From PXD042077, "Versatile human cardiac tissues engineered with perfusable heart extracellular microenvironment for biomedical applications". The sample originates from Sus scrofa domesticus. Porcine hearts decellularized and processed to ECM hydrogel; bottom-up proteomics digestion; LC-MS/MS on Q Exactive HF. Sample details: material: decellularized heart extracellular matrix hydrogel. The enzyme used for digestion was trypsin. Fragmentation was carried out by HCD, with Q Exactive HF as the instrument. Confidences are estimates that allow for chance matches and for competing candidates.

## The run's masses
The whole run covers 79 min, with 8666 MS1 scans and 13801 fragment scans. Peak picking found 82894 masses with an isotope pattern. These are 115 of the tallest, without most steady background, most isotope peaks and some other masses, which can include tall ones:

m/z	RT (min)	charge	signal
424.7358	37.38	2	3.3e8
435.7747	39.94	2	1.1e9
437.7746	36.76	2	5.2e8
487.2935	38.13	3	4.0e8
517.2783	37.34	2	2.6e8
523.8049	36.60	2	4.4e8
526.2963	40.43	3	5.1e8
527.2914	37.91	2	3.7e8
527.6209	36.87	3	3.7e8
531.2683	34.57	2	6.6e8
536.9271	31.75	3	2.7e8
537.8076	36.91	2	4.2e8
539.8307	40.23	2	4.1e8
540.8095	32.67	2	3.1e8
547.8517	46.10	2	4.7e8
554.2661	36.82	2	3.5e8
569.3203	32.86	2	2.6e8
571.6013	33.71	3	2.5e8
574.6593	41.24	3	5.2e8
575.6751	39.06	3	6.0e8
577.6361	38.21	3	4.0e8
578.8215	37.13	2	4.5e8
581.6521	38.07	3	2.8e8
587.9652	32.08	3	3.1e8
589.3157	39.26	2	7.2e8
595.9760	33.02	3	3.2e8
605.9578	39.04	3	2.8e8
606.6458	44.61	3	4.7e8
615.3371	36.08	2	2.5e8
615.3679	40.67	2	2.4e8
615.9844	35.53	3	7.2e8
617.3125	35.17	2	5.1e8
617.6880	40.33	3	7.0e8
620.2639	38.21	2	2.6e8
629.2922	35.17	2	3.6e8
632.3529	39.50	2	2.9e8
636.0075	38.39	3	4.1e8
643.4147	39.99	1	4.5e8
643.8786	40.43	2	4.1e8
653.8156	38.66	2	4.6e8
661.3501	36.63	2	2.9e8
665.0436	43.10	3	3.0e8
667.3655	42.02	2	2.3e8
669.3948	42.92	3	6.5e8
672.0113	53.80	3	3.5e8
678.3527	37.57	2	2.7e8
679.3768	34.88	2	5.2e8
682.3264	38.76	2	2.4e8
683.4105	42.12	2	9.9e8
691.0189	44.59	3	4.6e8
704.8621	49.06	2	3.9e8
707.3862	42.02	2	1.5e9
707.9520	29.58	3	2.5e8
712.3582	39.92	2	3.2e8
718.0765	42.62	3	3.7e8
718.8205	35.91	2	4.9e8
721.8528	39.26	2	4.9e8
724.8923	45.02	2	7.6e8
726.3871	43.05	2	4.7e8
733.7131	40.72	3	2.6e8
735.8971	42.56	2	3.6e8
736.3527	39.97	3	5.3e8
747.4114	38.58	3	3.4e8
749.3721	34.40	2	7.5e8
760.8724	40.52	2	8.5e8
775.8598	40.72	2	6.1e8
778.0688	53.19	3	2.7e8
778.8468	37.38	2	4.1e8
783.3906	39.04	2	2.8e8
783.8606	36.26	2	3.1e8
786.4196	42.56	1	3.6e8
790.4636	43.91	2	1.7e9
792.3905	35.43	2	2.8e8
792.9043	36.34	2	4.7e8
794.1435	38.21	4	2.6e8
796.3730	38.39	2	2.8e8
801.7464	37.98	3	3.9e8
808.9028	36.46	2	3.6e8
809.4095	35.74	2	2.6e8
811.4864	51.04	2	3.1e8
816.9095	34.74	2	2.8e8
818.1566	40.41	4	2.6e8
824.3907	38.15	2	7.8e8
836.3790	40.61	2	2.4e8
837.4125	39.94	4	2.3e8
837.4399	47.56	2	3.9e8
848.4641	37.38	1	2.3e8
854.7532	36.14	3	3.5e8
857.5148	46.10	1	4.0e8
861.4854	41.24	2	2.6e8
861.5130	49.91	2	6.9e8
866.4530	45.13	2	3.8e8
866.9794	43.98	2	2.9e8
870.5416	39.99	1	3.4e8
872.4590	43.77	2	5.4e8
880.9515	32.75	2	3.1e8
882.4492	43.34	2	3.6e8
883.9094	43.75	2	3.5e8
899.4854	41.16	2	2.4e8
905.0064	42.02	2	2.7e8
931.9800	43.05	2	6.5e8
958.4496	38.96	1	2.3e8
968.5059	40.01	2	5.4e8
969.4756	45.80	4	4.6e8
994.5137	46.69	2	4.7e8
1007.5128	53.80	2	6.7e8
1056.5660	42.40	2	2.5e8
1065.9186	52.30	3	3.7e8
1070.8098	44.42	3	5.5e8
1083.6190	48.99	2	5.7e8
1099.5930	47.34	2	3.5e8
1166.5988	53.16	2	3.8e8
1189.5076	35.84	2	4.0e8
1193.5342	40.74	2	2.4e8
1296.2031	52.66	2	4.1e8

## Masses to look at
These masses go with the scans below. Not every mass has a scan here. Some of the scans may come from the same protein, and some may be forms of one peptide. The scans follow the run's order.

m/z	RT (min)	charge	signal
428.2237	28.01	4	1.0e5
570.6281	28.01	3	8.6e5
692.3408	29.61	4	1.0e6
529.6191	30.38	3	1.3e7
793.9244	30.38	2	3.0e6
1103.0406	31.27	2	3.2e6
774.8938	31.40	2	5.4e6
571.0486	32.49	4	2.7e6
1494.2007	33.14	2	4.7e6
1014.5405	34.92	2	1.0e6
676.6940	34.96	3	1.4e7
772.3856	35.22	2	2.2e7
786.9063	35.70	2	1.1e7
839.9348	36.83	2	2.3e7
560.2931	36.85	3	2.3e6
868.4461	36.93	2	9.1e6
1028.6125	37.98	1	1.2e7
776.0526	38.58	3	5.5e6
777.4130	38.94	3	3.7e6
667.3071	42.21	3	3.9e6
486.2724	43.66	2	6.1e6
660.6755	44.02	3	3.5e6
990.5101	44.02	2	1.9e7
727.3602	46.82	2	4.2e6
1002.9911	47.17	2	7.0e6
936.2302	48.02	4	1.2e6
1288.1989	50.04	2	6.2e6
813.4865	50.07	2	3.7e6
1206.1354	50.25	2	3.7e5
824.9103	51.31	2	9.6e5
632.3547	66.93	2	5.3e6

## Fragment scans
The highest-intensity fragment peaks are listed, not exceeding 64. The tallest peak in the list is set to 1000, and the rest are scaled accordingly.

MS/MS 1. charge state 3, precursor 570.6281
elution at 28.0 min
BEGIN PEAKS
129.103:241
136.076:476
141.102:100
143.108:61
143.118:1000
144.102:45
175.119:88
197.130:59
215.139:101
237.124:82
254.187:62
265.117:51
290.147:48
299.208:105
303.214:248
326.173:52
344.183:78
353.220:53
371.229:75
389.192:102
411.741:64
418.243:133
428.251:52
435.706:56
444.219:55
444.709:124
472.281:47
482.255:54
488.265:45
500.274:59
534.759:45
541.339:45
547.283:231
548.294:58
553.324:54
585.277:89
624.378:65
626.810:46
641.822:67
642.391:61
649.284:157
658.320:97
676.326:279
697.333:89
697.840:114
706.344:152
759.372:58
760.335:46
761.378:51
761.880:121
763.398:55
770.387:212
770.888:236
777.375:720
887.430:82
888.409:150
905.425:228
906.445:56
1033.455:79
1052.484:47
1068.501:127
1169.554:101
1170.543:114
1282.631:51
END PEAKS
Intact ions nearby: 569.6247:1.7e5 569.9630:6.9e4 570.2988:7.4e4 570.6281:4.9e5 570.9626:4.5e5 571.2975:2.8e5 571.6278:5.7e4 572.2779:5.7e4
Top candidate: [+57.0215]-IKELTYQTEEDRK
How sure: strong
Explained peaks: [(303.214, "y2"), (418.243, "y3"), (547.283, "y4"), (676.326, "y5"), (777.375, "y6"), (389.192, "y6++"), (905.425, "y7"), (1068.501, "y8"), (534.759, "y8++"), (1169.554, "y9"), (585.277, "y9++"), (1282.631, "y10"), (641.822, "y10++"), (706.344, "y11++"), (770.387, "y12++"), (299.208, "b2"), (428.251, "b3"), (541.339, "b4"), (642.391, "b5"), (129.103, "y1-H2O"), (658.320, "y5-H2O"), (759.372, "y6-H2O"), (887.430, "y7-H2O"), (888.409, "y7-NH3"), (444.219, "y7-H2O++"), (444.709, "y7-NH3++"), (697.333, "y11-H2O++"), (761.378, "y12-H2O++"), (761.880, "y12-NH3++"), (141.102, "b2-H2O++"), (624.378, "b5-H2O"), (143.118, "a1"), (197.130, "LT-H2O internal"), (215.139, "LT internal"), (237.124, "TY-CO internal"), (265.117, "TY internal"), (326.173, "ELT-H2O internal"), (344.183, "ELT internal"), (353.220, "KEL-H2O internal"), (371.229, "KEL internal"), (472.281, "KELT internal"), (136.076, "imm. Y"), (697.840, "y11-H2O++ isotope"), (770.888, "y12++ isotope")]

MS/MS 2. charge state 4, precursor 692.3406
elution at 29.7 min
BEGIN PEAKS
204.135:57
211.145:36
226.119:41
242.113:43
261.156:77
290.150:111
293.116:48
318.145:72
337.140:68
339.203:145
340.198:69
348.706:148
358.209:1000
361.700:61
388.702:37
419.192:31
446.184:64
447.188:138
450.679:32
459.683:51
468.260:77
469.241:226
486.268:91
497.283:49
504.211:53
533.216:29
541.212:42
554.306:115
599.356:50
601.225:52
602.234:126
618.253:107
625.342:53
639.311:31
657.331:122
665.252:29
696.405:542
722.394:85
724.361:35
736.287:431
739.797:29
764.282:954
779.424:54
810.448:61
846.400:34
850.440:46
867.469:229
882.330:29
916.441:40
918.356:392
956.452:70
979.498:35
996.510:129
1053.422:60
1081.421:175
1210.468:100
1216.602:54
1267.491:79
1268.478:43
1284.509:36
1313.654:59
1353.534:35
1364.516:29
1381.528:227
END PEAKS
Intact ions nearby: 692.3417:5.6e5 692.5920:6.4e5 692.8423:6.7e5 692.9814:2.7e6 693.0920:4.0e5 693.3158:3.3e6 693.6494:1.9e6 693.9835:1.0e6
Top candidate: GAP[+15.9949]GAVGAP[+15.9949]GPAGANGDRGEAGPAGPAGPAGPR
How sure: very weak
Explained peaks: [(497.283, "y5"), (554.306, "y6"), (625.342, "y7"), (722.394, "y8"), (361.700, "y8++"), (779.424, "y9"), (916.441, "y21++"), (242.113, "b3"), (469.241, "b6"), (846.400, "b20++")]

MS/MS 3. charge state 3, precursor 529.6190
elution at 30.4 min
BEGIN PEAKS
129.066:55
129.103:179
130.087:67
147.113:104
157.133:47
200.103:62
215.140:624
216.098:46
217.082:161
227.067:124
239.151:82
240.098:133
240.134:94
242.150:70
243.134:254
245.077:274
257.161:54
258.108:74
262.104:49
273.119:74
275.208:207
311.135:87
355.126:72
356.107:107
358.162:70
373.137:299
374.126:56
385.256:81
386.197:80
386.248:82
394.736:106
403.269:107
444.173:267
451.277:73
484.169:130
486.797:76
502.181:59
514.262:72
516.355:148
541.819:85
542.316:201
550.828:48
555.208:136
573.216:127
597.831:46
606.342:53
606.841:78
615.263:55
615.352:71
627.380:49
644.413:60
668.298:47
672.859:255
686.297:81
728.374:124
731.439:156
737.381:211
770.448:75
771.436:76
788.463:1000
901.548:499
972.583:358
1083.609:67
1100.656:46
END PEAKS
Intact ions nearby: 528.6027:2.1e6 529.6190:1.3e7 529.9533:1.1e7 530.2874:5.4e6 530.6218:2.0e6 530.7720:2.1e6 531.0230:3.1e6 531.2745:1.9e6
Top candidate: IEDEQALGSQLQKK
How sure: very strong
Explained peaks: [(147.113, "y1"), (275.208, "y2"), (403.269, "y3"), (516.355, "y4"), (644.413, "y5"), (731.439, "y6"), (788.463, "y7"), (394.736, "y7++"), (901.548, "y8"), (451.277, "y8++"), (972.583, "y9"), (486.797, "y9++"), (1100.656, "y10"), (550.828, "y10++"), (615.352, "y11++"), (672.859, "y12++"), (737.381, "y13++"), (243.134, "b2"), (358.162, "b3"), (615.263, "b5"), (686.297, "b6"), (129.103, "y1-H2O"), (130.087, "y1-NH3"), (385.256, "y3-H2O"), (627.380, "y5-NH3"), (770.448, "y7-H2O"), (771.436, "y7-NH3"), (1083.609, "y10-NH3"), (541.819, "y10-H2O++"), (542.316, "y10-NH3++"), (606.342, "y11-H2O++"), (606.841, "y11-NH3++"), (728.374, "y13-H2O++"), (668.298, "b6-H2O"), (215.140, "a2"), (200.103, "QA internal"), (216.098, "SQ internal"), (217.082, "ED-CO internal"), (227.067, "ED-H2O internal"), (240.098, "EQ-H2O internal"), (242.150, "QL internal"), (245.077, "ED internal"), (257.161, "QK internal"), (258.108, "EQ internal"), (273.119, "GSQ internal"), (355.126, "DEQ-H2O internal"), (373.137, "DEQ internal"), (444.173, "DEQA internal"), (502.181, "EDEQ internal")]

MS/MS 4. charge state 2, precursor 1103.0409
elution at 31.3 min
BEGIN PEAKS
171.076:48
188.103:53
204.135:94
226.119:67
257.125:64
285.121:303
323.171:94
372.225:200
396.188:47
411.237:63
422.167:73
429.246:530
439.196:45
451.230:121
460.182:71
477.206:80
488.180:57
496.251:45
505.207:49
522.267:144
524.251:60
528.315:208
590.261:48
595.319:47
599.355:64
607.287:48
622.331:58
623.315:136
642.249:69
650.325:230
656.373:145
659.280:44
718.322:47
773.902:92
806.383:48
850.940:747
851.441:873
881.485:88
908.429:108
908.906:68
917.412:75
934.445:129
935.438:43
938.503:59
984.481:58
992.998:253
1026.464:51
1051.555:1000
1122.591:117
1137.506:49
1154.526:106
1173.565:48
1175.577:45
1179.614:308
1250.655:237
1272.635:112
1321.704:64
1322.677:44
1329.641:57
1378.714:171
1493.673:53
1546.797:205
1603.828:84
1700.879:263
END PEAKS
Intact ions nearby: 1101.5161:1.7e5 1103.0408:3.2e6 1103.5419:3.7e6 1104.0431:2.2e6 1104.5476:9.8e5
Top candidate: GYP[+15.9949]GNPGPAGAAGAP[+15.9949]GPQGAVGPAGK
How sure: moderate
Explained peaks: [(204.135, "y2"), (372.225, "y4"), (429.246, "y5"), (528.315, "y6"), (599.355, "y7"), (656.373, "y8"), (881.485, "y10"), (938.503, "y11"), (1051.555, "y12"), (1122.591, "y13"), (1179.614, "y14"), (1250.655, "y15"), (1378.714, "y17"), (1546.797, "y19"), (773.902, "y19++"), (1603.828, "y20"), (1700.879, "y21"), (850.940, "y21++"), (992.998, "y24++"), (505.207, "b5"), (659.280, "b7"), (1026.464, "b12"), (1154.526, "b14"), (984.481, "y24-NH3++"), (488.180, "b5-NH3"), (642.249, "b7-NH3"), (1137.506, "b14-NH3"), (171.076, "P[+15.9949]G internal"), (226.119, "PQ internal"), (257.125, "QGA internal"), (285.121, "P[+15.9949]GN internal"), (323.171, "PGPA internal"), (396.188, "P[+15.9949]GPQ internal"), (439.196, "P[+15.9949]GNPG internal"), (451.230, "PGPAGA internal"), (524.251, "P[+15.9949]GPQGA internal"), (851.441, "y21++ isotope")]

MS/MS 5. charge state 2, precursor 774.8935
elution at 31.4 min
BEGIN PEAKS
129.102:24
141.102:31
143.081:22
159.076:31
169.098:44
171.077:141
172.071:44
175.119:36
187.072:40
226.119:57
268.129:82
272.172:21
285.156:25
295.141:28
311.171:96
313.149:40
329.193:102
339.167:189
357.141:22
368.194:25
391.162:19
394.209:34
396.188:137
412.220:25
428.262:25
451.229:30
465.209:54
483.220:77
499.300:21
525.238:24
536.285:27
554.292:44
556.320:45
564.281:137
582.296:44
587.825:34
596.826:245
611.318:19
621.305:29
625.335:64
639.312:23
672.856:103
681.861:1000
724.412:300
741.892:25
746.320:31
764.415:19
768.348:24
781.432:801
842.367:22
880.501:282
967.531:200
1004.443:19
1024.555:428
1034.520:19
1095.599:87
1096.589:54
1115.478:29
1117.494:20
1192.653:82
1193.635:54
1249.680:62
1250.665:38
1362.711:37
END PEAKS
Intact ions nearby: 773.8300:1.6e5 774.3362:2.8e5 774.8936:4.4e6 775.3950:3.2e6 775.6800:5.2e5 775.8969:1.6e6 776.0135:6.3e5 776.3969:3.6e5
Top candidate: GEP[+15.9949]GPAGSVGPAGAVGPR
How sure: strong
Explained peaks: [(175.119, "y1"), (272.172, "y2"), (329.193, "y3"), (428.262, "y4"), (499.300, "y5"), (556.320, "y6"), (724.412, "y8"), (781.432, "y9"), (880.501, "y10"), (967.531, "y11"), (1024.555, "y12"), (1095.599, "y13"), (1192.653, "y14"), (596.826, "y14++"), (625.335, "y15++"), (1362.711, "y16"), (681.861, "y16++"), (187.072, "b2"), (357.141, "b4"), (768.348, "b9"), (587.825, "y14-H2O++"), (672.856, "y16-H2O++"), (159.076, "a2"), (141.102, "PA-CO internal"), (143.081, "P[+15.9949]G-CO internal"), (169.098, "PA internal"), (171.077, "P[+15.9949]G internal"), (226.119, "GPA internal"), (268.129, "P[+15.9949]GP internal"), (285.156, "GAVG internal"), (313.149, "PAGS internal"), (339.167, "P[+15.9949]GPA internal"), (396.188, "P[+15.9949]GPAG internal"), (412.220, "PAGSV internal"), (483.220, "P[+15.9949]GPAGS internal")]

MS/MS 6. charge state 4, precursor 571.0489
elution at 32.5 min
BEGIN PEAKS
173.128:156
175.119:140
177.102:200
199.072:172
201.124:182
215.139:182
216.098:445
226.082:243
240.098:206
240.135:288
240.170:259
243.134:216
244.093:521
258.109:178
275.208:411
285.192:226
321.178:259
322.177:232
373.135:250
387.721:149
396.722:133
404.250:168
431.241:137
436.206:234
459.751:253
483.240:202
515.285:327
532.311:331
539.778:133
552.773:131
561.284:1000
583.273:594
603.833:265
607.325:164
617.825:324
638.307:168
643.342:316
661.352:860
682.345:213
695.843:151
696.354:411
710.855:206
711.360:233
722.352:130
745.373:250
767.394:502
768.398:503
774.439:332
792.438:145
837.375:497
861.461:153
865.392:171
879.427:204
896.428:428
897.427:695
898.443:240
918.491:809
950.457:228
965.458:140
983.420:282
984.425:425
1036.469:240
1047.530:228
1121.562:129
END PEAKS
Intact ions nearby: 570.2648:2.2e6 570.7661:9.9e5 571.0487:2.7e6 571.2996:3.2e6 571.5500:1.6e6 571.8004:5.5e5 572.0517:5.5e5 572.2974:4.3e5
Top candidate: [+57.0215]-VKLEQHVDDLEGSLEQEKK
How sure: moderate
Explained peaks: [(275.208, "y2"), (404.250, "y3"), (532.311, "y4"), (661.352, "y5"), (774.439, "y6"), (387.721, "y6++"), (861.461, "y7"), (431.241, "y7++"), (918.491, "y8"), (459.751, "y8++"), (1047.530, "y9"), (695.843, "y12++"), (745.373, "y13++"), (285.192, "b2"), (792.438, "b6"), (396.722, "b6++"), (1121.562, "b9"), (561.284, "b9++"), (617.825, "b10++"), (682.345, "b11++"), (710.855, "b12++"), (515.285, "y4-NH3"), (643.342, "y5-H2O"), (322.177, "y5-H2O++"), (552.773, "b9-NH3++"), (173.128, "SL-CO internal"), (201.124, "SL internal"), (215.139, "LE-CO internal"), (240.098, "EQ-H2O internal"), (243.134, "LE internal"), (258.109, "EQ internal"), (711.360, "b12++ isotope")]

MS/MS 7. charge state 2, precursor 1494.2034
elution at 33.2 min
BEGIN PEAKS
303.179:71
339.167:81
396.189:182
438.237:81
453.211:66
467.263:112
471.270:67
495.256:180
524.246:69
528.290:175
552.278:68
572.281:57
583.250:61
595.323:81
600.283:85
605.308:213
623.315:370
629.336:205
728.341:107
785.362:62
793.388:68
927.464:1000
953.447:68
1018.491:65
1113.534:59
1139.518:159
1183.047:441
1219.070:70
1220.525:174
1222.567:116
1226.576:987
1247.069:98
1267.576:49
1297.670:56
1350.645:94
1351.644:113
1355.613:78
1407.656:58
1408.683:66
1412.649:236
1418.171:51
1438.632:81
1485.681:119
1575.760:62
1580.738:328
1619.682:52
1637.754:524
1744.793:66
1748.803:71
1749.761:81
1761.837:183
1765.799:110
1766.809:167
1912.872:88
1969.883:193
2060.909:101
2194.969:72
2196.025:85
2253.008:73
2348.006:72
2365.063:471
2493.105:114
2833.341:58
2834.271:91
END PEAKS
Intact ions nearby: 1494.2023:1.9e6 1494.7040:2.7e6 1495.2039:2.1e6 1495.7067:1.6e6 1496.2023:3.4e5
Top candidate: GPP[+15.9949]GAVGAP[+15.9949]GPQGFQGPAGEP[+15.9949]GEP[+15.9949]GQTGPAGAR
How sure: moderate
Explained peaks: [(303.179, "y3"), (471.270, "y5"), (528.290, "y6"), (629.336, "y7"), (927.464, "y10"), (1113.534, "y12"), (1226.576, "y13"), (1355.613, "y14"), (1412.649, "y15"), (1580.738, "y17"), (1637.754, "y18"), (1765.799, "y19"), (1912.872, "y20"), (1969.883, "y21"), (2194.969, "y23"), (2365.063, "y25"), (1183.047, "y25++"), (2493.105, "y27"), (1247.069, "y27++"), (2833.341, "y31"), (396.189, "b5"), (495.256, "b6"), (552.278, "b7"), (623.315, "b8"), (793.388, "b10"), (1018.491, "b12"), (1222.567, "b14"), (1350.645, "b15"), (1407.656, "b16"), (1575.760, "b18"), (1761.837, "b20"), (2060.909, "b23"), (1748.803, "y19-NH3"), (1351.644, "y30-H2O++"), (605.308, "b8-H2O"), (1744.793, "b20-NH3"), (467.263, "a6"), (595.323, "a8"), (1485.681, "precursor-NH3++"), (339.167, "PP[+15.9949]GA internal"), (438.237, "PP[+15.9949]GAV internal"), (453.211, "P[+15.9949]GPQG internal"), (1766.809, "y19 isotope")]

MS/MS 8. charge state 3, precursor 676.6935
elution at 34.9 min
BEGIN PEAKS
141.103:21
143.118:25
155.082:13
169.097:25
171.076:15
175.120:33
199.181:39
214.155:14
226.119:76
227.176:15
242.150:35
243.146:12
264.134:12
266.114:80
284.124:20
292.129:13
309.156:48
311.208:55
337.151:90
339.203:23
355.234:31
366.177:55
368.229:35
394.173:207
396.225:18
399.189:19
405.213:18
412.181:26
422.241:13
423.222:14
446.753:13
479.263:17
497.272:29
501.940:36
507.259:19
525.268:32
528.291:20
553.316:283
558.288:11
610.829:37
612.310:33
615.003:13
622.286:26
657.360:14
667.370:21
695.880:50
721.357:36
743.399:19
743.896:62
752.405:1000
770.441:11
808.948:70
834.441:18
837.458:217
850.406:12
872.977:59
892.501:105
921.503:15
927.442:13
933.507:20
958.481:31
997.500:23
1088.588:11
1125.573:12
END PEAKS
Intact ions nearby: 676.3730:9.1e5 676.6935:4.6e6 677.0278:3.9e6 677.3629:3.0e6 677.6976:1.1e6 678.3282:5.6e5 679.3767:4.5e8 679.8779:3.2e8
Top candidate: EGPAGLP[+15.9949]GIDGRPGPIGPAGAR
How sure: strong
Explained peaks: [(175.120, "y1"), (528.291, "y6"), (892.501, "y10"), (446.753, "y10++"), (553.316, "y12++"), (610.829, "y13++"), (667.370, "y14++"), (695.880, "y15++"), (752.405, "y16++"), (808.948, "y17++"), (837.458, "y18++"), (872.977, "y19++"), (921.503, "y20++"), (284.124, "b3"), (412.181, "b5"), (525.268, "b6"), (1088.588, "y12-NH3"), (743.399, "y16-H2O++"), (743.896, "y16-NH3++"), (266.114, "b3-H2O"), (337.151, "b4-H2O"), (394.173, "b5-H2O"), (507.259, "b6-H2O"), (497.272, "a6"), (141.103, "PA-CO internal"), (155.082, "GP internal"), (169.097, "PA internal"), (171.076, "P[+15.9949]G internal"), (226.119, "GPA internal"), (242.150, "AGL internal"), (339.203, "PAGL internal"), (399.189, "P[+15.9949]GID internal"), (422.241, "PGPIG internal"), (612.310, "P[+15.9949]GIDGR internal")]

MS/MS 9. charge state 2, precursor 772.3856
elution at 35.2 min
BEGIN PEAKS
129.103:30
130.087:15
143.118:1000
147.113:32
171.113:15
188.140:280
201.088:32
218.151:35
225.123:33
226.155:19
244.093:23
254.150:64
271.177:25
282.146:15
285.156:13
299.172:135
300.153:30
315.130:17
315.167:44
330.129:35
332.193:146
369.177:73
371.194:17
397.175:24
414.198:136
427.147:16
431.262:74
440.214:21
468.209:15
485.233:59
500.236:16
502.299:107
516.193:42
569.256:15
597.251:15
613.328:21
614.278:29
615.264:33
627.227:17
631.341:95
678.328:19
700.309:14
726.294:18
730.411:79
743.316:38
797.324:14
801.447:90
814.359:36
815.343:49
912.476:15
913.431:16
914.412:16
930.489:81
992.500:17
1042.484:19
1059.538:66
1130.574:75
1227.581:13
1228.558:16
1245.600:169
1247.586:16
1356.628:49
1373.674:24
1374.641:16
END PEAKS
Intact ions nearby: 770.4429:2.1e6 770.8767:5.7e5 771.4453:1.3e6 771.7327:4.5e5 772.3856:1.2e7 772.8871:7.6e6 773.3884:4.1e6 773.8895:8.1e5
Top candidate: [+57.0215]-LQDAEEAVEAVNAK
How sure: very weak
Explained peaks: [(147.113, "y1"), (218.151, "y2"), (332.193, "y3"), (431.262, "y4"), (502.299, "y5"), (631.341, "y6"), (730.411, "y7"), (801.447, "y8"), (930.489, "y9"), (1059.538, "y10"), (1130.574, "y11"), (1245.600, "y12"), (171.113, "b1"), (299.172, "b2"), (414.198, "b3"), (485.233, "b4"), (614.278, "b5"), (743.316, "b6"), (814.359, "b7"), (913.431, "b8"), (129.103, "y1-H2O"), (130.087, "y1-NH3"), (315.167, "y3-NH3"), (613.328, "y6-H2O"), (912.476, "y9-H2O"), (1227.581, "y12-H2O"), (1228.558, "y12-NH3"), (1356.628, "y13-NH3"), (678.328, "y13-H2O++"), (282.146, "b2-NH3"), (397.175, "b3-NH3"), (468.209, "b4-NH3"), (597.251, "b5-NH3"), (726.294, "b6-NH3"), (797.324, "b7-NH3"), (143.118, "a1"), (271.177, "a2"), (201.088, "AE internal"), (244.093, "QD internal"), (285.156, "AVN internal"), (315.130, "QDA internal"), (330.129, "AEE internal"), (371.194, "AVEA internal")]

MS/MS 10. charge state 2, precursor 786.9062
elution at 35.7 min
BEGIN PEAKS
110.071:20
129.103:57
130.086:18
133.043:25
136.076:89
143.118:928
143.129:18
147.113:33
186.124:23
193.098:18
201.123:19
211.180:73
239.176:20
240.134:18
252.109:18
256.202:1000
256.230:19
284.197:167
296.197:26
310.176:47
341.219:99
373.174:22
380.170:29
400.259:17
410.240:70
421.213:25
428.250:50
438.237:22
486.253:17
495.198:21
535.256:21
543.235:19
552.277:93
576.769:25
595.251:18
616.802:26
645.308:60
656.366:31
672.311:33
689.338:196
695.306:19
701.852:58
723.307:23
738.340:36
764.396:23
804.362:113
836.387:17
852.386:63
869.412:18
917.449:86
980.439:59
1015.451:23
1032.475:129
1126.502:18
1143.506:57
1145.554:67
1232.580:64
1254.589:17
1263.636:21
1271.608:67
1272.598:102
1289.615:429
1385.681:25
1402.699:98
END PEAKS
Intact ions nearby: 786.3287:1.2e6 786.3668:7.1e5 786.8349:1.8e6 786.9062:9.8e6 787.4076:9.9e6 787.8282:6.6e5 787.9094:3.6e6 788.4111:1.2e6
Top candidate: [+57.0215]-LLGSLDIDHNQYK
How sure: moderate
Explained peaks: [(147.113, "y1"), (310.176, "y2"), (438.237, "y3"), (552.277, "y4"), (689.338, "y5"), (804.362, "y6"), (917.449, "y7"), (1032.475, "y8"), (1145.554, "y9"), (1232.580, "y10"), (616.802, "y10++"), (1289.615, "y11"), (645.308, "y11++"), (1402.699, "y12"), (701.852, "y12++"), (284.197, "b2"), (341.219, "b3"), (428.250, "b4"), (656.366, "b6"), (1263.636, "b11"), (129.103, "y1-H2O"), (130.086, "y1-NH3"), (421.213, "y3-NH3"), (535.256, "y4-NH3"), (672.311, "y5-NH3"), (1015.451, "y8-NH3"), (1271.608, "y11-H2O"), (1272.598, "y11-NH3"), (1385.681, "y12-NH3"), (410.240, "b4-H2O"), (143.118, "a1"), (256.202, "a2"), (400.259, "a4"), (201.123, "SL internal"), (252.109, "HN internal"), (373.174, "GSLD internal"), (380.170, "HNQ internal"), (495.198, "DHNQ internal"), (543.235, "HNQY internal"), (110.071, "imm. H"), (136.076, "imm. Y")]

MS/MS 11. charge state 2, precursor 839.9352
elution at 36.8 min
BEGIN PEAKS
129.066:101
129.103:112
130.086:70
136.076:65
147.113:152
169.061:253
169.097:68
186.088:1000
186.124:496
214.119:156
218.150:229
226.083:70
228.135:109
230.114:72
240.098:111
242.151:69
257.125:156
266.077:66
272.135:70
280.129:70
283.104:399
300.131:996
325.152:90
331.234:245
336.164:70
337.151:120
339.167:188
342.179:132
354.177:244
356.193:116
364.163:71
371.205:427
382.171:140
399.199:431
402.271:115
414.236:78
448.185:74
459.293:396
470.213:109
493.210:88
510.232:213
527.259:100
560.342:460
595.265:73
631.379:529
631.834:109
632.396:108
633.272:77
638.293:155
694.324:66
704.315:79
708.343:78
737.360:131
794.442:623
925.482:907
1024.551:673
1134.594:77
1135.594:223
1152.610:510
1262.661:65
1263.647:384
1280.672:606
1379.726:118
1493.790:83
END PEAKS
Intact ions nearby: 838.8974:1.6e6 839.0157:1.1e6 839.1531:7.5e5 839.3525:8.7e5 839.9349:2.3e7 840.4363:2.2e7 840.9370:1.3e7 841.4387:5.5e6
Top candidate: GQNVQQVMYATGALAK
How sure: very strong
Explained peaks: [(147.113, "y1"), (218.150, "y2"), (331.234, "y3"), (402.271, "y4"), (459.293, "y5"), (560.342, "y6"), (631.379, "y7"), (794.442, "y8"), (925.482, "y9"), (1024.551, "y10"), (1152.610, "y11"), (1280.672, "y12"), (1379.726, "y13"), (1493.790, "y14"), (186.088, "b2"), (300.131, "b3"), (399.199, "b4"), (527.259, "b5"), (129.103, "y1-H2O"), (130.086, "y1-NH3"), (1134.594, "y11-H2O"), (1135.594, "y11-NH3"), (1262.661, "y12-H2O"), (1263.647, "y12-NH3"), (631.834, "y12-H2O++"), (169.061, "b2-NH3"), (283.104, "b3-NH3"), (382.171, "b4-NH3"), (510.232, "b5-NH3"), (638.293, "b6-NH3"), (737.360, "b7-NH3"), (272.135, "a3"), (371.205, "a4"), (129.066, "GA internal"), (186.124, "NV-CO internal"), (214.119, "NV internal"), (228.135, "VQ internal"), (230.114, "ATG internal"), (242.151, "GAL internal"), (257.125, "QQ internal"), (342.179, "QNV internal"), (356.193, "VQQ internal"), (136.076, "imm. Y")]

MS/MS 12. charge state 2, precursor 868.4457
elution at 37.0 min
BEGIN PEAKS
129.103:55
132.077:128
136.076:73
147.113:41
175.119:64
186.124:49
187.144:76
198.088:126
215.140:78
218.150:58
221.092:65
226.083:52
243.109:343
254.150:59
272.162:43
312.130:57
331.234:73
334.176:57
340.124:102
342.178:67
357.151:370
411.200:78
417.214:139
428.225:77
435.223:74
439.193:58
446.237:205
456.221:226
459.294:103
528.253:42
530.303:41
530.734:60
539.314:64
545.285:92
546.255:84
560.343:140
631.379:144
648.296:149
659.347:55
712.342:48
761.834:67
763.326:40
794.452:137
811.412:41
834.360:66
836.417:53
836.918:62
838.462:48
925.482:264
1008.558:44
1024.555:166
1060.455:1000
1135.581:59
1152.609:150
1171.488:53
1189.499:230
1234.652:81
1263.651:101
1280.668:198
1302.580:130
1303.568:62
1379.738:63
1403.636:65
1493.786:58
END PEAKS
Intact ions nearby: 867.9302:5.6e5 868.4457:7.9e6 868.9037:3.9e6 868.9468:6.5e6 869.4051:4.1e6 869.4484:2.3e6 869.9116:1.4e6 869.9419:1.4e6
Against scan 11, this peptide measures about 57.02 Da heavier. Shared peaks include that scan's y6, y7, y9, y10, y11, y12, y13 and y14. Moved by the same mass: scan 11's b2 to 243.109, b3 to 357.151, b4 to 456.221.
Top candidate: [+57.0215]-GQNVQQVMYATGALAK
How sure: moderate
Explained peaks: [(147.113, "y1"), (218.150, "y2"), (331.234, "y3"), (459.294, "y5"), (560.343, "y6"), (631.379, "y7"), (925.482, "y9"), (1024.555, "y10"), (1152.609, "y11"), (1280.668, "y12"), (1379.738, "y13"), (1493.786, "y14"), (243.109, "b2"), (357.151, "b3"), (456.221, "b4"), (712.342, "b6"), (811.412, "b7"), (129.103, "y1-H2O"), (1135.581, "y11-NH3"), (1263.651, "y12-NH3"), (226.083, "b2-NH3"), (340.124, "b3-NH3"), (439.193, "b4-NH3"), (428.225, "a4"), (342.178, "QNV internal"), (136.076, "imm. Y")]

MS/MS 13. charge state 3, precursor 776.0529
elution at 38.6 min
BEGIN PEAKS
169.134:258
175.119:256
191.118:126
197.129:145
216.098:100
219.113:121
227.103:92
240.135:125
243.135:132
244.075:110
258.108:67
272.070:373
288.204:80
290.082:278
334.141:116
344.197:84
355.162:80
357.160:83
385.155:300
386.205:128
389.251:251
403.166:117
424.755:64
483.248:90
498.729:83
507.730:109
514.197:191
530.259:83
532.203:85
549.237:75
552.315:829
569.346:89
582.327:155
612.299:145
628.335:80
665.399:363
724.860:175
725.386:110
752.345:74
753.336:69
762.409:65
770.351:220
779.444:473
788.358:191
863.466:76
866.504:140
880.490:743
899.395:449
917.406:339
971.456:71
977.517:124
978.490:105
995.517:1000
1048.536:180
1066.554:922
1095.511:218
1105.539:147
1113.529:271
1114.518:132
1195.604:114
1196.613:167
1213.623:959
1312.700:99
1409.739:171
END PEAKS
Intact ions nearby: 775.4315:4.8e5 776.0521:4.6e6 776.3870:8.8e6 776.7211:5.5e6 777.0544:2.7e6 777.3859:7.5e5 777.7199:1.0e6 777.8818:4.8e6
Top candidate: EC[+57.0215]LEKQEPVFADTNIYTLR
How sure: very strong
Explained peaks: [(175.119, "y1"), (288.204, "y2"), (389.251, "y3"), (552.315, "y4"), (665.399, "y5"), (779.444, "y6"), (880.490, "y7"), (995.517, "y8"), (1066.554, "y9"), (1213.623, "y10"), (1312.700, "y11"), (1409.739, "y12"), (290.082, "b2"), (403.166, "b3"), (532.203, "b4"), (788.358, "b6"), (917.406, "b7"), (507.730, "b8++"), (1113.529, "b9"), (762.409, "y6-NH3"), (863.466, "y7-NH3"), (978.490, "y8-NH3"), (1048.536, "y9-H2O"), (1195.604, "y10-H2O"), (272.070, "b2-H2O"), (385.155, "b3-H2O"), (514.197, "b4-H2O"), (770.351, "b6-H2O"), (899.395, "b7-H2O"), (498.729, "b8-H2O++"), (1095.511, "b9-H2O"), (169.134, "PV-CO internal"), (191.118, "FA-CO internal"), (197.129, "PV internal"), (216.098, "TN internal"), (219.113, "FA internal"), (227.103, "EP internal"), (243.135, "LE internal"), (258.108, "QE internal"), (334.141, "FAD internal"), (344.197, "PVF internal"), (355.162, "QEP internal"), (386.205, "EKQ internal"), (530.259, "PVFAD internal"), (1196.613, "y10-H2O isotope")]

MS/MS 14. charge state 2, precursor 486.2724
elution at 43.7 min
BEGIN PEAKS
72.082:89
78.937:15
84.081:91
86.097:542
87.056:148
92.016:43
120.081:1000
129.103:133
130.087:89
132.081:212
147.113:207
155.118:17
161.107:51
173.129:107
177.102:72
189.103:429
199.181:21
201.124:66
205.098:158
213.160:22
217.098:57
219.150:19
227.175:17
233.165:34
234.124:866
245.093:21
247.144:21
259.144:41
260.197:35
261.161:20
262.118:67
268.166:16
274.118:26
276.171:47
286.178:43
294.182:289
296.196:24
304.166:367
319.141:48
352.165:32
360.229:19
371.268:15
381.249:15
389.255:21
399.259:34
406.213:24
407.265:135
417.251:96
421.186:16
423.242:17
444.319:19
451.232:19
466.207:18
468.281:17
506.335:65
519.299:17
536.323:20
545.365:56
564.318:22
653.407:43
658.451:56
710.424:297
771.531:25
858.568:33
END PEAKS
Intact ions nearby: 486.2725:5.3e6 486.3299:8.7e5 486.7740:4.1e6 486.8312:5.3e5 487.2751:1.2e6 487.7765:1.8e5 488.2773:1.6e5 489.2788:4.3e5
Top candidate: unassigned
Some peaks fit a peptide that may have been co-isolated: LSLLTAILK/2 at m/z 486.33, with y1 147.113, b2 201.124, y2 260.197, y4 444.319, y5 545.365, y6 658.451, y7 771.531, y8 858.568

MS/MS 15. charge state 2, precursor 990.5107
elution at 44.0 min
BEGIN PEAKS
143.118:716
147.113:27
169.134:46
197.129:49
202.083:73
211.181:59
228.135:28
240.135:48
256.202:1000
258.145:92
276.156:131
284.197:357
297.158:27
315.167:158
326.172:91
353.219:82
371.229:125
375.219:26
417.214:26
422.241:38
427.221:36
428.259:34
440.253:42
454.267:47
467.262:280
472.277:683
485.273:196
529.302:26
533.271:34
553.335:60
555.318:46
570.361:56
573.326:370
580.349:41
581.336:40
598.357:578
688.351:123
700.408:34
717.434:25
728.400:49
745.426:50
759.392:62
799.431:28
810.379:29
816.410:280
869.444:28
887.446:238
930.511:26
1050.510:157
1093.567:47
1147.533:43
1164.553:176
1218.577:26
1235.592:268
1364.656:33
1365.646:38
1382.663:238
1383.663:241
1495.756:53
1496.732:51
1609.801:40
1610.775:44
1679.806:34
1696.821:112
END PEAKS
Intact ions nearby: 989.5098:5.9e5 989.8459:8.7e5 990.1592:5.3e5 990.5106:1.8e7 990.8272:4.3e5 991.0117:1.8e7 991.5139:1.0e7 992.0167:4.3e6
Top candidate: [+57.0215]-LLSNLFANYAGADTPVEK
How sure: weak
Explained peaks: [(147.113, "y1"), (276.156, "y2"), (472.277, "y4"), (573.326, "y5"), (688.351, "y6"), (759.392, "y7"), (816.410, "y8"), (887.446, "y9"), (1050.510, "y10"), (1164.553, "y11"), (1235.592, "y12"), (1382.663, "y13"), (1495.756, "y14"), (1609.801, "y15"), (1696.821, "y16"), (284.197, "b2"), (371.229, "b3"), (485.273, "b4"), (598.357, "b5"), (745.426, "b6"), (930.511, "b8"), (1093.567, "b9"), (258.145, "y2-H2O"), (454.267, "y4-H2O"), (555.318, "y5-H2O"), (869.444, "y9-H2O"), (1147.533, "y11-NH3"), (1218.577, "y12-NH3"), (1364.656, "y13-H2O"), (1365.646, "y13-NH3"), (1679.806, "y16-NH3"), (353.219, "b3-H2O"), (467.262, "b4-H2O"), (580.349, "b5-H2O"), (581.336, "b5-NH3"), (728.400, "b6-NH3"), (799.431, "b7-NH3"), (143.118, "a1"), (256.202, "a2"), (570.361, "a5"), (717.434, "a6"), (169.134, "PV-CO internal"), (197.129, "PV internal"), (202.083, "SN internal"), (228.135, "NL internal"), (297.158, "LSN-H2O internal"), (315.167, "LSN internal"), (326.172, "PVE internal"), (427.221, "TPVE internal"), (1383.663, "y13 isotope")]

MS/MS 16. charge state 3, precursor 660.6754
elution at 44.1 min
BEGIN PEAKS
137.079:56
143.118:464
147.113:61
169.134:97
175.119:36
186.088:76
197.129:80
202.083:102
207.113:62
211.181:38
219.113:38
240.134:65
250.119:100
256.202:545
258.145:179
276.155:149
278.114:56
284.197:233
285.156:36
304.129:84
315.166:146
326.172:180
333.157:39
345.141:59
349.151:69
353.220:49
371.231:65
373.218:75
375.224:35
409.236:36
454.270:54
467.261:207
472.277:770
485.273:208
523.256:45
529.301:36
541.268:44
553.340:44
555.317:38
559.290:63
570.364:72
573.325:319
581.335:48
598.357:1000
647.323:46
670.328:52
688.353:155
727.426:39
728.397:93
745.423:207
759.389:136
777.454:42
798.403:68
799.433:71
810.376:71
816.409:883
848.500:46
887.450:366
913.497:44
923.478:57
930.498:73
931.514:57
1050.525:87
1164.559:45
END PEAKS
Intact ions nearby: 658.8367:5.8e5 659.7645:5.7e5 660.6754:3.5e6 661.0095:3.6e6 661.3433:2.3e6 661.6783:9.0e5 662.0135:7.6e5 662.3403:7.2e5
Top candidate: [+57.0215]-LLSNLFANYAGADTPVEK
How sure: moderate
Explained peaks: [(147.113, "y1"), (276.155, "y2"), (375.224, "y3"), (472.277, "y4"), (573.325, "y5"), (688.353, "y6"), (759.389, "y7"), (816.409, "y8"), (887.450, "y9"), (1164.559, "y11"), (284.197, "b2"), (371.231, "b3"), (485.273, "b4"), (598.357, "b5"), (745.423, "b6"), (930.498, "b8"), (258.145, "y2-H2O"), (454.270, "y4-H2O"), (555.317, "y5-H2O"), (798.403, "y8-H2O"), (353.220, "b3-H2O"), (467.261, "b4-H2O"), (581.335, "b5-NH3"), (728.397, "b6-NH3"), (799.433, "b7-NH3"), (143.118, "a1"), (256.202, "a2"), (570.364, "a5"), (169.134, "PV-CO internal"), (186.088, "AN internal"), (197.129, "PV internal"), (202.083, "SN internal"), (219.113, "FA internal"), (250.119, "NY-CO internal"), (278.114, "NY internal"), (315.166, "LSN internal"), (326.172, "PVE internal"), (333.157, "FAN internal"), (345.141, "GADT internal"), (349.151, "ANY internal")]

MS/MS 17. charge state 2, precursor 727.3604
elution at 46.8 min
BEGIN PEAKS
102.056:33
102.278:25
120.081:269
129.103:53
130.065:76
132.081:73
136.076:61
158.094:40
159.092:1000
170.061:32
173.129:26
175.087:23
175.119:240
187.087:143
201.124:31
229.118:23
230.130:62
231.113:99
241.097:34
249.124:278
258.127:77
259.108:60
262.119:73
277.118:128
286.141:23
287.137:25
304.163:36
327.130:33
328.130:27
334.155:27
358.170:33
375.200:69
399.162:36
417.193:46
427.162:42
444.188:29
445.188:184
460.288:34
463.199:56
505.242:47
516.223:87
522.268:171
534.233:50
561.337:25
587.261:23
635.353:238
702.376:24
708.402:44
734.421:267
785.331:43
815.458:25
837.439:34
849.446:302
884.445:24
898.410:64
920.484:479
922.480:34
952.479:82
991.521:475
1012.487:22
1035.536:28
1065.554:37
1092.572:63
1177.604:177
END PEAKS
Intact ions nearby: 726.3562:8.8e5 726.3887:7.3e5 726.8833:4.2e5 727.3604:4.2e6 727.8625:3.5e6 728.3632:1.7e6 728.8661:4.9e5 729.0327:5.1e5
Top candidate: EFWAADVIFAER
How sure: very strong
Explained peaks: [(175.119, "y1"), (304.163, "y2"), (375.200, "y3"), (522.268, "y4"), (635.353, "y5"), (734.421, "y6"), (849.446, "y7"), (920.484, "y8"), (991.521, "y9"), (1177.604, "y10"), (277.118, "b2"), (463.199, "b3"), (534.233, "b4"), (158.094, "y1-NH3"), (287.137, "y2-NH3"), (358.170, "y3-NH3"), (505.242, "y4-NH3"), (259.108, "b2-H2O"), (445.188, "b3-H2O"), (516.223, "b4-H2O"), (587.261, "b5-H2O"), (102.056, "a1"), (249.124, "a2"), (286.141, "ADV internal"), (334.155, "FW internal"), (444.188, "WAAD internal"), (120.081, "imm. F"), (159.092, "imm. W")]

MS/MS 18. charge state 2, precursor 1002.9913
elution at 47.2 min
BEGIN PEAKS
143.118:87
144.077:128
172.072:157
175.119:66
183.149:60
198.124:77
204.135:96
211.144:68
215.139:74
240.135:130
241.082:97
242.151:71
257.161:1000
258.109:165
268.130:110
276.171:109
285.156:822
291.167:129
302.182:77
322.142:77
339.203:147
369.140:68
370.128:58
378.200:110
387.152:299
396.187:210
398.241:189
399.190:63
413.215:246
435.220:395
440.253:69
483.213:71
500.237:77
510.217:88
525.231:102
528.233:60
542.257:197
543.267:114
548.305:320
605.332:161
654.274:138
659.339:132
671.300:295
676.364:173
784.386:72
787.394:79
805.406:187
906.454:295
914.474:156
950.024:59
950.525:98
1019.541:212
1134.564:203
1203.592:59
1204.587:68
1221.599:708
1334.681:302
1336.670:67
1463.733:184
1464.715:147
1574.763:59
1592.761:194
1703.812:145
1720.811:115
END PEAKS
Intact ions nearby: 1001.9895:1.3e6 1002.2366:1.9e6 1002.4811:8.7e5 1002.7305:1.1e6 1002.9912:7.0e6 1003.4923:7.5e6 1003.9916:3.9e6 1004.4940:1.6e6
Top candidate: [+57.0215]-NLQEEISDLTEQLGSSGK
How sure: moderate
Explained peaks: [(204.135, "y2"), (291.167, "y3"), (378.200, "y4"), (435.220, "y5"), (548.305, "y6"), (676.364, "y7"), (805.406, "y8"), (906.454, "y9"), (1019.541, "y10"), (1134.564, "y11"), (1221.599, "y12"), (1334.681, "y13"), (1463.733, "y14"), (1592.761, "y15"), (1720.811, "y16"), (172.072, "b1"), (285.156, "b2"), (413.215, "b3"), (542.257, "b4"), (671.300, "b5"), (784.386, "b6"), (659.339, "y7-NH3"), (787.394, "y8-H2O"), (1203.592, "y12-H2O"), (1574.763, "y15-H2O"), (1703.812, "y16-NH3"), (268.130, "b2-NH3"), (396.187, "b3-NH3"), (525.231, "b4-NH3"), (654.274, "b5-NH3"), (144.077, "a1"), (257.161, "a2"), (215.139, "LT internal"), (242.151, "LQ internal"), (258.109, "QE internal"), (369.140, "QEE-H2O internal"), (387.152, "QEE internal"), (500.237, "LQEE internal"), (1204.587, "y12-H2O isotope")]

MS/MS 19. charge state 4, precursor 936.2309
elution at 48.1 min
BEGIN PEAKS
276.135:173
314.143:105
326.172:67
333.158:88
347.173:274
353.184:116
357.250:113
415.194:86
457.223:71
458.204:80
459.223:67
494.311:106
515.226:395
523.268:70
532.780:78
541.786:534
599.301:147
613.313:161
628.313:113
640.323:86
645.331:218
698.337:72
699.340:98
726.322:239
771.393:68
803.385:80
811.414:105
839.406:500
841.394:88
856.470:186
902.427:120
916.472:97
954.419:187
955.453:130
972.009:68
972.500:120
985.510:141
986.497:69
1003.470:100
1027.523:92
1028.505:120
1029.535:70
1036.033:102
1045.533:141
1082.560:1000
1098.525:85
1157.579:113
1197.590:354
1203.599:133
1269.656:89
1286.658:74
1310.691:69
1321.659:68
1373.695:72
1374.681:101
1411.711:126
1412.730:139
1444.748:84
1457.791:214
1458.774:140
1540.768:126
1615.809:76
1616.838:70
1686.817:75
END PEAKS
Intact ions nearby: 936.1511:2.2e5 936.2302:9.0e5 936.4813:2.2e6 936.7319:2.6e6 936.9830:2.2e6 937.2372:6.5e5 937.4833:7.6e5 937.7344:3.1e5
Top candidate: QAFQGLASLEQLYLHFNQIETLDPESFQHLPK
How sure: strong
Explained peaks: [(357.250, "y3"), (494.311, "y4"), (856.470, "y7"), (985.510, "y8"), (1082.560, "y9"), (541.786, "y9++"), (1197.590, "y10"), (599.301, "y10++"), (1310.691, "y11"), (1411.711, "y12"), (1540.768, "y13"), (347.173, "b3"), (645.331, "b6"), (1045.533, "b10"), (1286.658, "b12"), (532.780, "y9-H2O++"), (457.223, "b4-H2O"), (458.204, "b4-NH3"), (515.226, "b5-NH3"), (628.313, "b6-NH3"), (699.340, "b7-NH3"), (1027.523, "b10-H2O"), (1028.505, "b10-NH3"), (1269.656, "b12-NH3"), (972.009, "b17-H2O++"), (972.500, "b17-NH3++"), (1036.033, "b18-H2O++"), (1157.579, "b20-NH3++"), (1321.659, "b23-H2O++"), (1615.809, "b28-H2O++"), (276.135, "FQ internal"), (326.172, "LDP internal"), (333.158, "FQG internal"), (726.322, "PESFQH internal")]

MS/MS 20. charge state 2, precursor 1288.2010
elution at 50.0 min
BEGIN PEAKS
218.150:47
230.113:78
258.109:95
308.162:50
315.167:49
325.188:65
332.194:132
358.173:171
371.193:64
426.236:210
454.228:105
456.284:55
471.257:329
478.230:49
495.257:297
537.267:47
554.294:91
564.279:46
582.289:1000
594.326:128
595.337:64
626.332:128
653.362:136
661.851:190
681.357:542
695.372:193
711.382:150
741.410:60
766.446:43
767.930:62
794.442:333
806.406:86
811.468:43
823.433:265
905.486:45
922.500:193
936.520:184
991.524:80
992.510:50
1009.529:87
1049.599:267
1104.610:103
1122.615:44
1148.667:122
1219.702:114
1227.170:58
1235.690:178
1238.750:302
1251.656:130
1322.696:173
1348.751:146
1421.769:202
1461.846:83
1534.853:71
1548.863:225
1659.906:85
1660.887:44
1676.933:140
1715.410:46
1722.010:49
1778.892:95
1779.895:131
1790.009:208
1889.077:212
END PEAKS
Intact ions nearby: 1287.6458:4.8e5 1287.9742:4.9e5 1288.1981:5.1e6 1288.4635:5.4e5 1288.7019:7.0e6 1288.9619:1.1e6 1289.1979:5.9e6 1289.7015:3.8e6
Top candidate: no reliable match

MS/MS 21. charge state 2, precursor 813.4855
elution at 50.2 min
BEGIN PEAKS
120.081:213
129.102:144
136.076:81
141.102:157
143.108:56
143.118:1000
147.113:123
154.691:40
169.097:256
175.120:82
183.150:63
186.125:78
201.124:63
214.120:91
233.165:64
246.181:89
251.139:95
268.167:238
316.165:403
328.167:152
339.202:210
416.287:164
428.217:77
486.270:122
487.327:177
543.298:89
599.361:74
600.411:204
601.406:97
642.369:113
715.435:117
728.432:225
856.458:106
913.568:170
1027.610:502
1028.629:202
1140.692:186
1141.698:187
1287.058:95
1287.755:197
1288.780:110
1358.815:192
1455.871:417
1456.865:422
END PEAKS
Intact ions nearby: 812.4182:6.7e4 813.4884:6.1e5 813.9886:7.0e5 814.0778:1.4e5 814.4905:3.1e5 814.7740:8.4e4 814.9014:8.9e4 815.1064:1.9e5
Top candidate: [+57.0215]-IPAFLNVVDIAGLVK
How sure: moderate
Explained peaks: [(147.113, "y1"), (246.181, "y2"), (416.287, "y4"), (487.327, "y5"), (600.411, "y6"), (715.435, "y7"), (913.568, "y9"), (1027.610, "y10"), (1140.692, "y11"), (1287.755, "y12"), (1358.815, "y13"), (1455.871, "y14"), (728.432, "y14++"), (268.167, "b2"), (339.202, "b3"), (486.270, "b4"), (599.361, "b5"), (129.102, "y1-H2O"), (143.118, "a1"), (141.102, "PA-CO internal"), (169.097, "PA internal"), (186.125, "NV-CO internal"), (214.120, "NV internal"), (316.165, "PAF internal"), (428.217, "NVVD internal"), (120.081, "imm. F"), (1141.698, "y11 isotope"), (1456.865, "y14 isotope")]

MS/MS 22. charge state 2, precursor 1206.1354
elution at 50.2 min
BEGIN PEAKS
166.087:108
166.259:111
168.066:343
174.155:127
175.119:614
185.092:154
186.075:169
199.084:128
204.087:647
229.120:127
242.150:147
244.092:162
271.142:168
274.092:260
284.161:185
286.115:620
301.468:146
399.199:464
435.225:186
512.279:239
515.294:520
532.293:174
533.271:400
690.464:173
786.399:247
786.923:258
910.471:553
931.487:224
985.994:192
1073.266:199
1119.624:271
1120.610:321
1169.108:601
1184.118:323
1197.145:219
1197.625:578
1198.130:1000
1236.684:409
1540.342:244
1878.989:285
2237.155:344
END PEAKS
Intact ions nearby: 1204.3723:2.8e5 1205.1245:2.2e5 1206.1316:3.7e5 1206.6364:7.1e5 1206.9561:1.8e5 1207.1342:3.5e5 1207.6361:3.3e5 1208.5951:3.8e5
Top candidate: [+57.0215]-NNLLQAELEELRAVVEQTER
How sure: weak
Explained peaks: [(175.119, "y1"), (533.271, "y4"), (931.487, "y8"), (1120.610, "y19++"), (286.115, "b2"), (399.199, "b3"), (512.279, "b4"), (1878.989, "b16"), (2237.155, "b19"), (1197.145, "precursor-H2O++"), (1197.625, "precursor-NH3++"), (1198.130, "precursor-NH3++ isotope")]

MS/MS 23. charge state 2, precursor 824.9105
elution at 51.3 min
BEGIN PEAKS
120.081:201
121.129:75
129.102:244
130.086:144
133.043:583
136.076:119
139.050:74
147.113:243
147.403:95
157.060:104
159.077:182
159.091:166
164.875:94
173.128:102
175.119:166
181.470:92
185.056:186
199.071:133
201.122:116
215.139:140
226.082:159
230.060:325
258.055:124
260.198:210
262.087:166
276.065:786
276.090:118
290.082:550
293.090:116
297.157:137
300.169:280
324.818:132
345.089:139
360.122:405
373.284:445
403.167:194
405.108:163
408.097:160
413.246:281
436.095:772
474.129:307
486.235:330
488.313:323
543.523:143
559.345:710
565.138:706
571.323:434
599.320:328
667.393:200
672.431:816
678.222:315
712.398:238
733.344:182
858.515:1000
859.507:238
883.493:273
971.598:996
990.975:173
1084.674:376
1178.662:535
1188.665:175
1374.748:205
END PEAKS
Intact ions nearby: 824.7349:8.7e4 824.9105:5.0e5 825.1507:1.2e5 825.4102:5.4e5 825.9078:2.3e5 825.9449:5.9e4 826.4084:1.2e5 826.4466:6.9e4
Top candidate: C[+57.0215]DC[+57.0215]EILWLADLLK
How sure: very strong
Explained peaks: [(147.113, "y1"), (260.198, "y2"), (373.284, "y3"), (488.313, "y4"), (559.345, "y5"), (672.431, "y6"), (858.515, "y7"), (971.598, "y8"), (1084.674, "y9"), (276.065, "b2"), (436.095, "b3"), (565.138, "b4"), (678.222, "b5"), (129.102, "y1-H2O"), (130.086, "y1-NH3"), (258.055, "b2-H2O"), (133.043, "a1"), (408.097, "a3"), (262.087, "C[+57.0215]E-CO internal"), (290.082, "C[+57.0215]E internal"), (300.169, "LW internal"), (403.167, "C[+57.0215]EI internal"), (405.108, "DC[+57.0215]E internal"), (486.235, "WLAD internal"), (159.091, "imm. W")]

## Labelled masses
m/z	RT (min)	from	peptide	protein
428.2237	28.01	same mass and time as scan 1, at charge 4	[+57.0215]-IKELTYQTEEDRK	MYH7
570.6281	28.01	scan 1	[+57.0215]-IKELTYQTEEDRK	MYH7
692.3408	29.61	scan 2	GAP[+15.9949]GAVGAP[+15.9949]GPAGANGDRGEAGPAGPAGPAGPR (only a guess)	COL1A2, if the peptide is right
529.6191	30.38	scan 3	IEDEQALGSQLQKK	MYH7
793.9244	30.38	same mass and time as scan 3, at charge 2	IEDEQALGSQLQKK	MYH7
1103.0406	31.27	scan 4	GYP[+15.9949]GNPGPAGAAGAP[+15.9949]GPQGAVGPAGK (uncertain)	COL1A2, if the peptide is right
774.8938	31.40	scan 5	GEP[+15.9949]GPAGSVGPAGAVGPR	COL1A2
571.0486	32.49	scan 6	[+57.0215]-VKLEQHVDDLEGSLEQEKK (uncertain)	MYH7, if the peptide is right
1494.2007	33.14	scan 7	GPP[+15.9949]GAVGAP[+15.9949]GPQGFQGPAGEP[+15.9949]GEP[+15.9949]GQTGPAGAR (uncertain)	COL1A2, if the peptide is right
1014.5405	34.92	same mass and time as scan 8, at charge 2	EGPAGLP[+15.9949]GIDGRPGPIGPAGAR	COL1A2
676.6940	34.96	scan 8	EGPAGLP[+15.9949]GIDGRPGPIGPAGAR	COL1A2
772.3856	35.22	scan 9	[+57.0215]-LQDAEEAVEAVNAK (only a guess)	MYH7, if the peptide is right
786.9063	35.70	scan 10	[+57.0215]-LLGSLDIDHNQYK (uncertain)	MYH7, if the peptide is right
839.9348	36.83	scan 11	GQNVQQVMYATGALAK	MYH7
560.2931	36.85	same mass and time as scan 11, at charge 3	GQNVQQVMYATGALAK	MYH7
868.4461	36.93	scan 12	[+57.0215]-GQNVQQVMYATGALAK (uncertain)	MYH7, if the peptide is right
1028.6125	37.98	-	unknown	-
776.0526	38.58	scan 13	EC[+57.0215]LEKQEPVFADTNIYTLR	[histone H3]-lysine(4) N-trimethyltransferase (A0A4X1W4Q5)
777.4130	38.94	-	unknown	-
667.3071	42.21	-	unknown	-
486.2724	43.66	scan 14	unknown	-
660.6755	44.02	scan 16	[+57.0215]-LLSNLFANYAGADTPVEK (uncertain)	MYH7, if the peptide is right
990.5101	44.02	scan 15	[+57.0215]-LLSNLFANYAGADTPVEK (only a guess)	MYH7, if the peptide is right
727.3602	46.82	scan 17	EFWAADVIFAER	[histone H3]-lysine(4) N-trimethyltransferase (A0A4X1W4Q5)
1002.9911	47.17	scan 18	[+57.0215]-NLQEEISDLTEQLGSSGK (uncertain)	MYH7, if the peptide is right
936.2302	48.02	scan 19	QAFQGLASLEQLYLHFNQIETLDPESFQHLPK	PXDN
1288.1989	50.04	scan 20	unknown	-
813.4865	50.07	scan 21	[+57.0215]-IPAFLNVVDIAGLVK (uncertain)	OLA1, if the peptide is right
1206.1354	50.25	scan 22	[+57.0215]-NNLLQAELEELRAVVEQTER (only a guess)	MYH7, if the peptide is right
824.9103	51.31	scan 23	C[+57.0215]DC[+57.0215]EILWLADLLK	PXDN
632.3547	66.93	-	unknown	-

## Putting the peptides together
- Scans 1, 3 and 11: 3 peptides of Myosin-7 (MYH7, P79293). These scans cover residues 414-429, 1094-1107 and 1847-1859 of its 1935 residues. Scans 6, 9, 10, 12, 15, 16, 18 and 22 may belong here too.
- Scans 5 and 8: 2 peptides of Alpha2 chain of type I collagen (COL1A2, A0A1S7J1Y9). These scans cover residues 465-486 and 979-996 of its 1366 residues. Scans 2, 4 and 7 may belong here too.
- Scans 13 and 17: 2 peptides of [histone H3]-lysine(4) N-trimethyltransferase (A0A4X1W4Q5). These scans cover residues 26-37 and 334-352 of its 490 residues.
- Scans 19 and 23: 2 peptides of Lactoperoxidase (PXDN, A0A8D1MJU8). These scans cover residues 178-209 and 246-258 of its 1529 residues.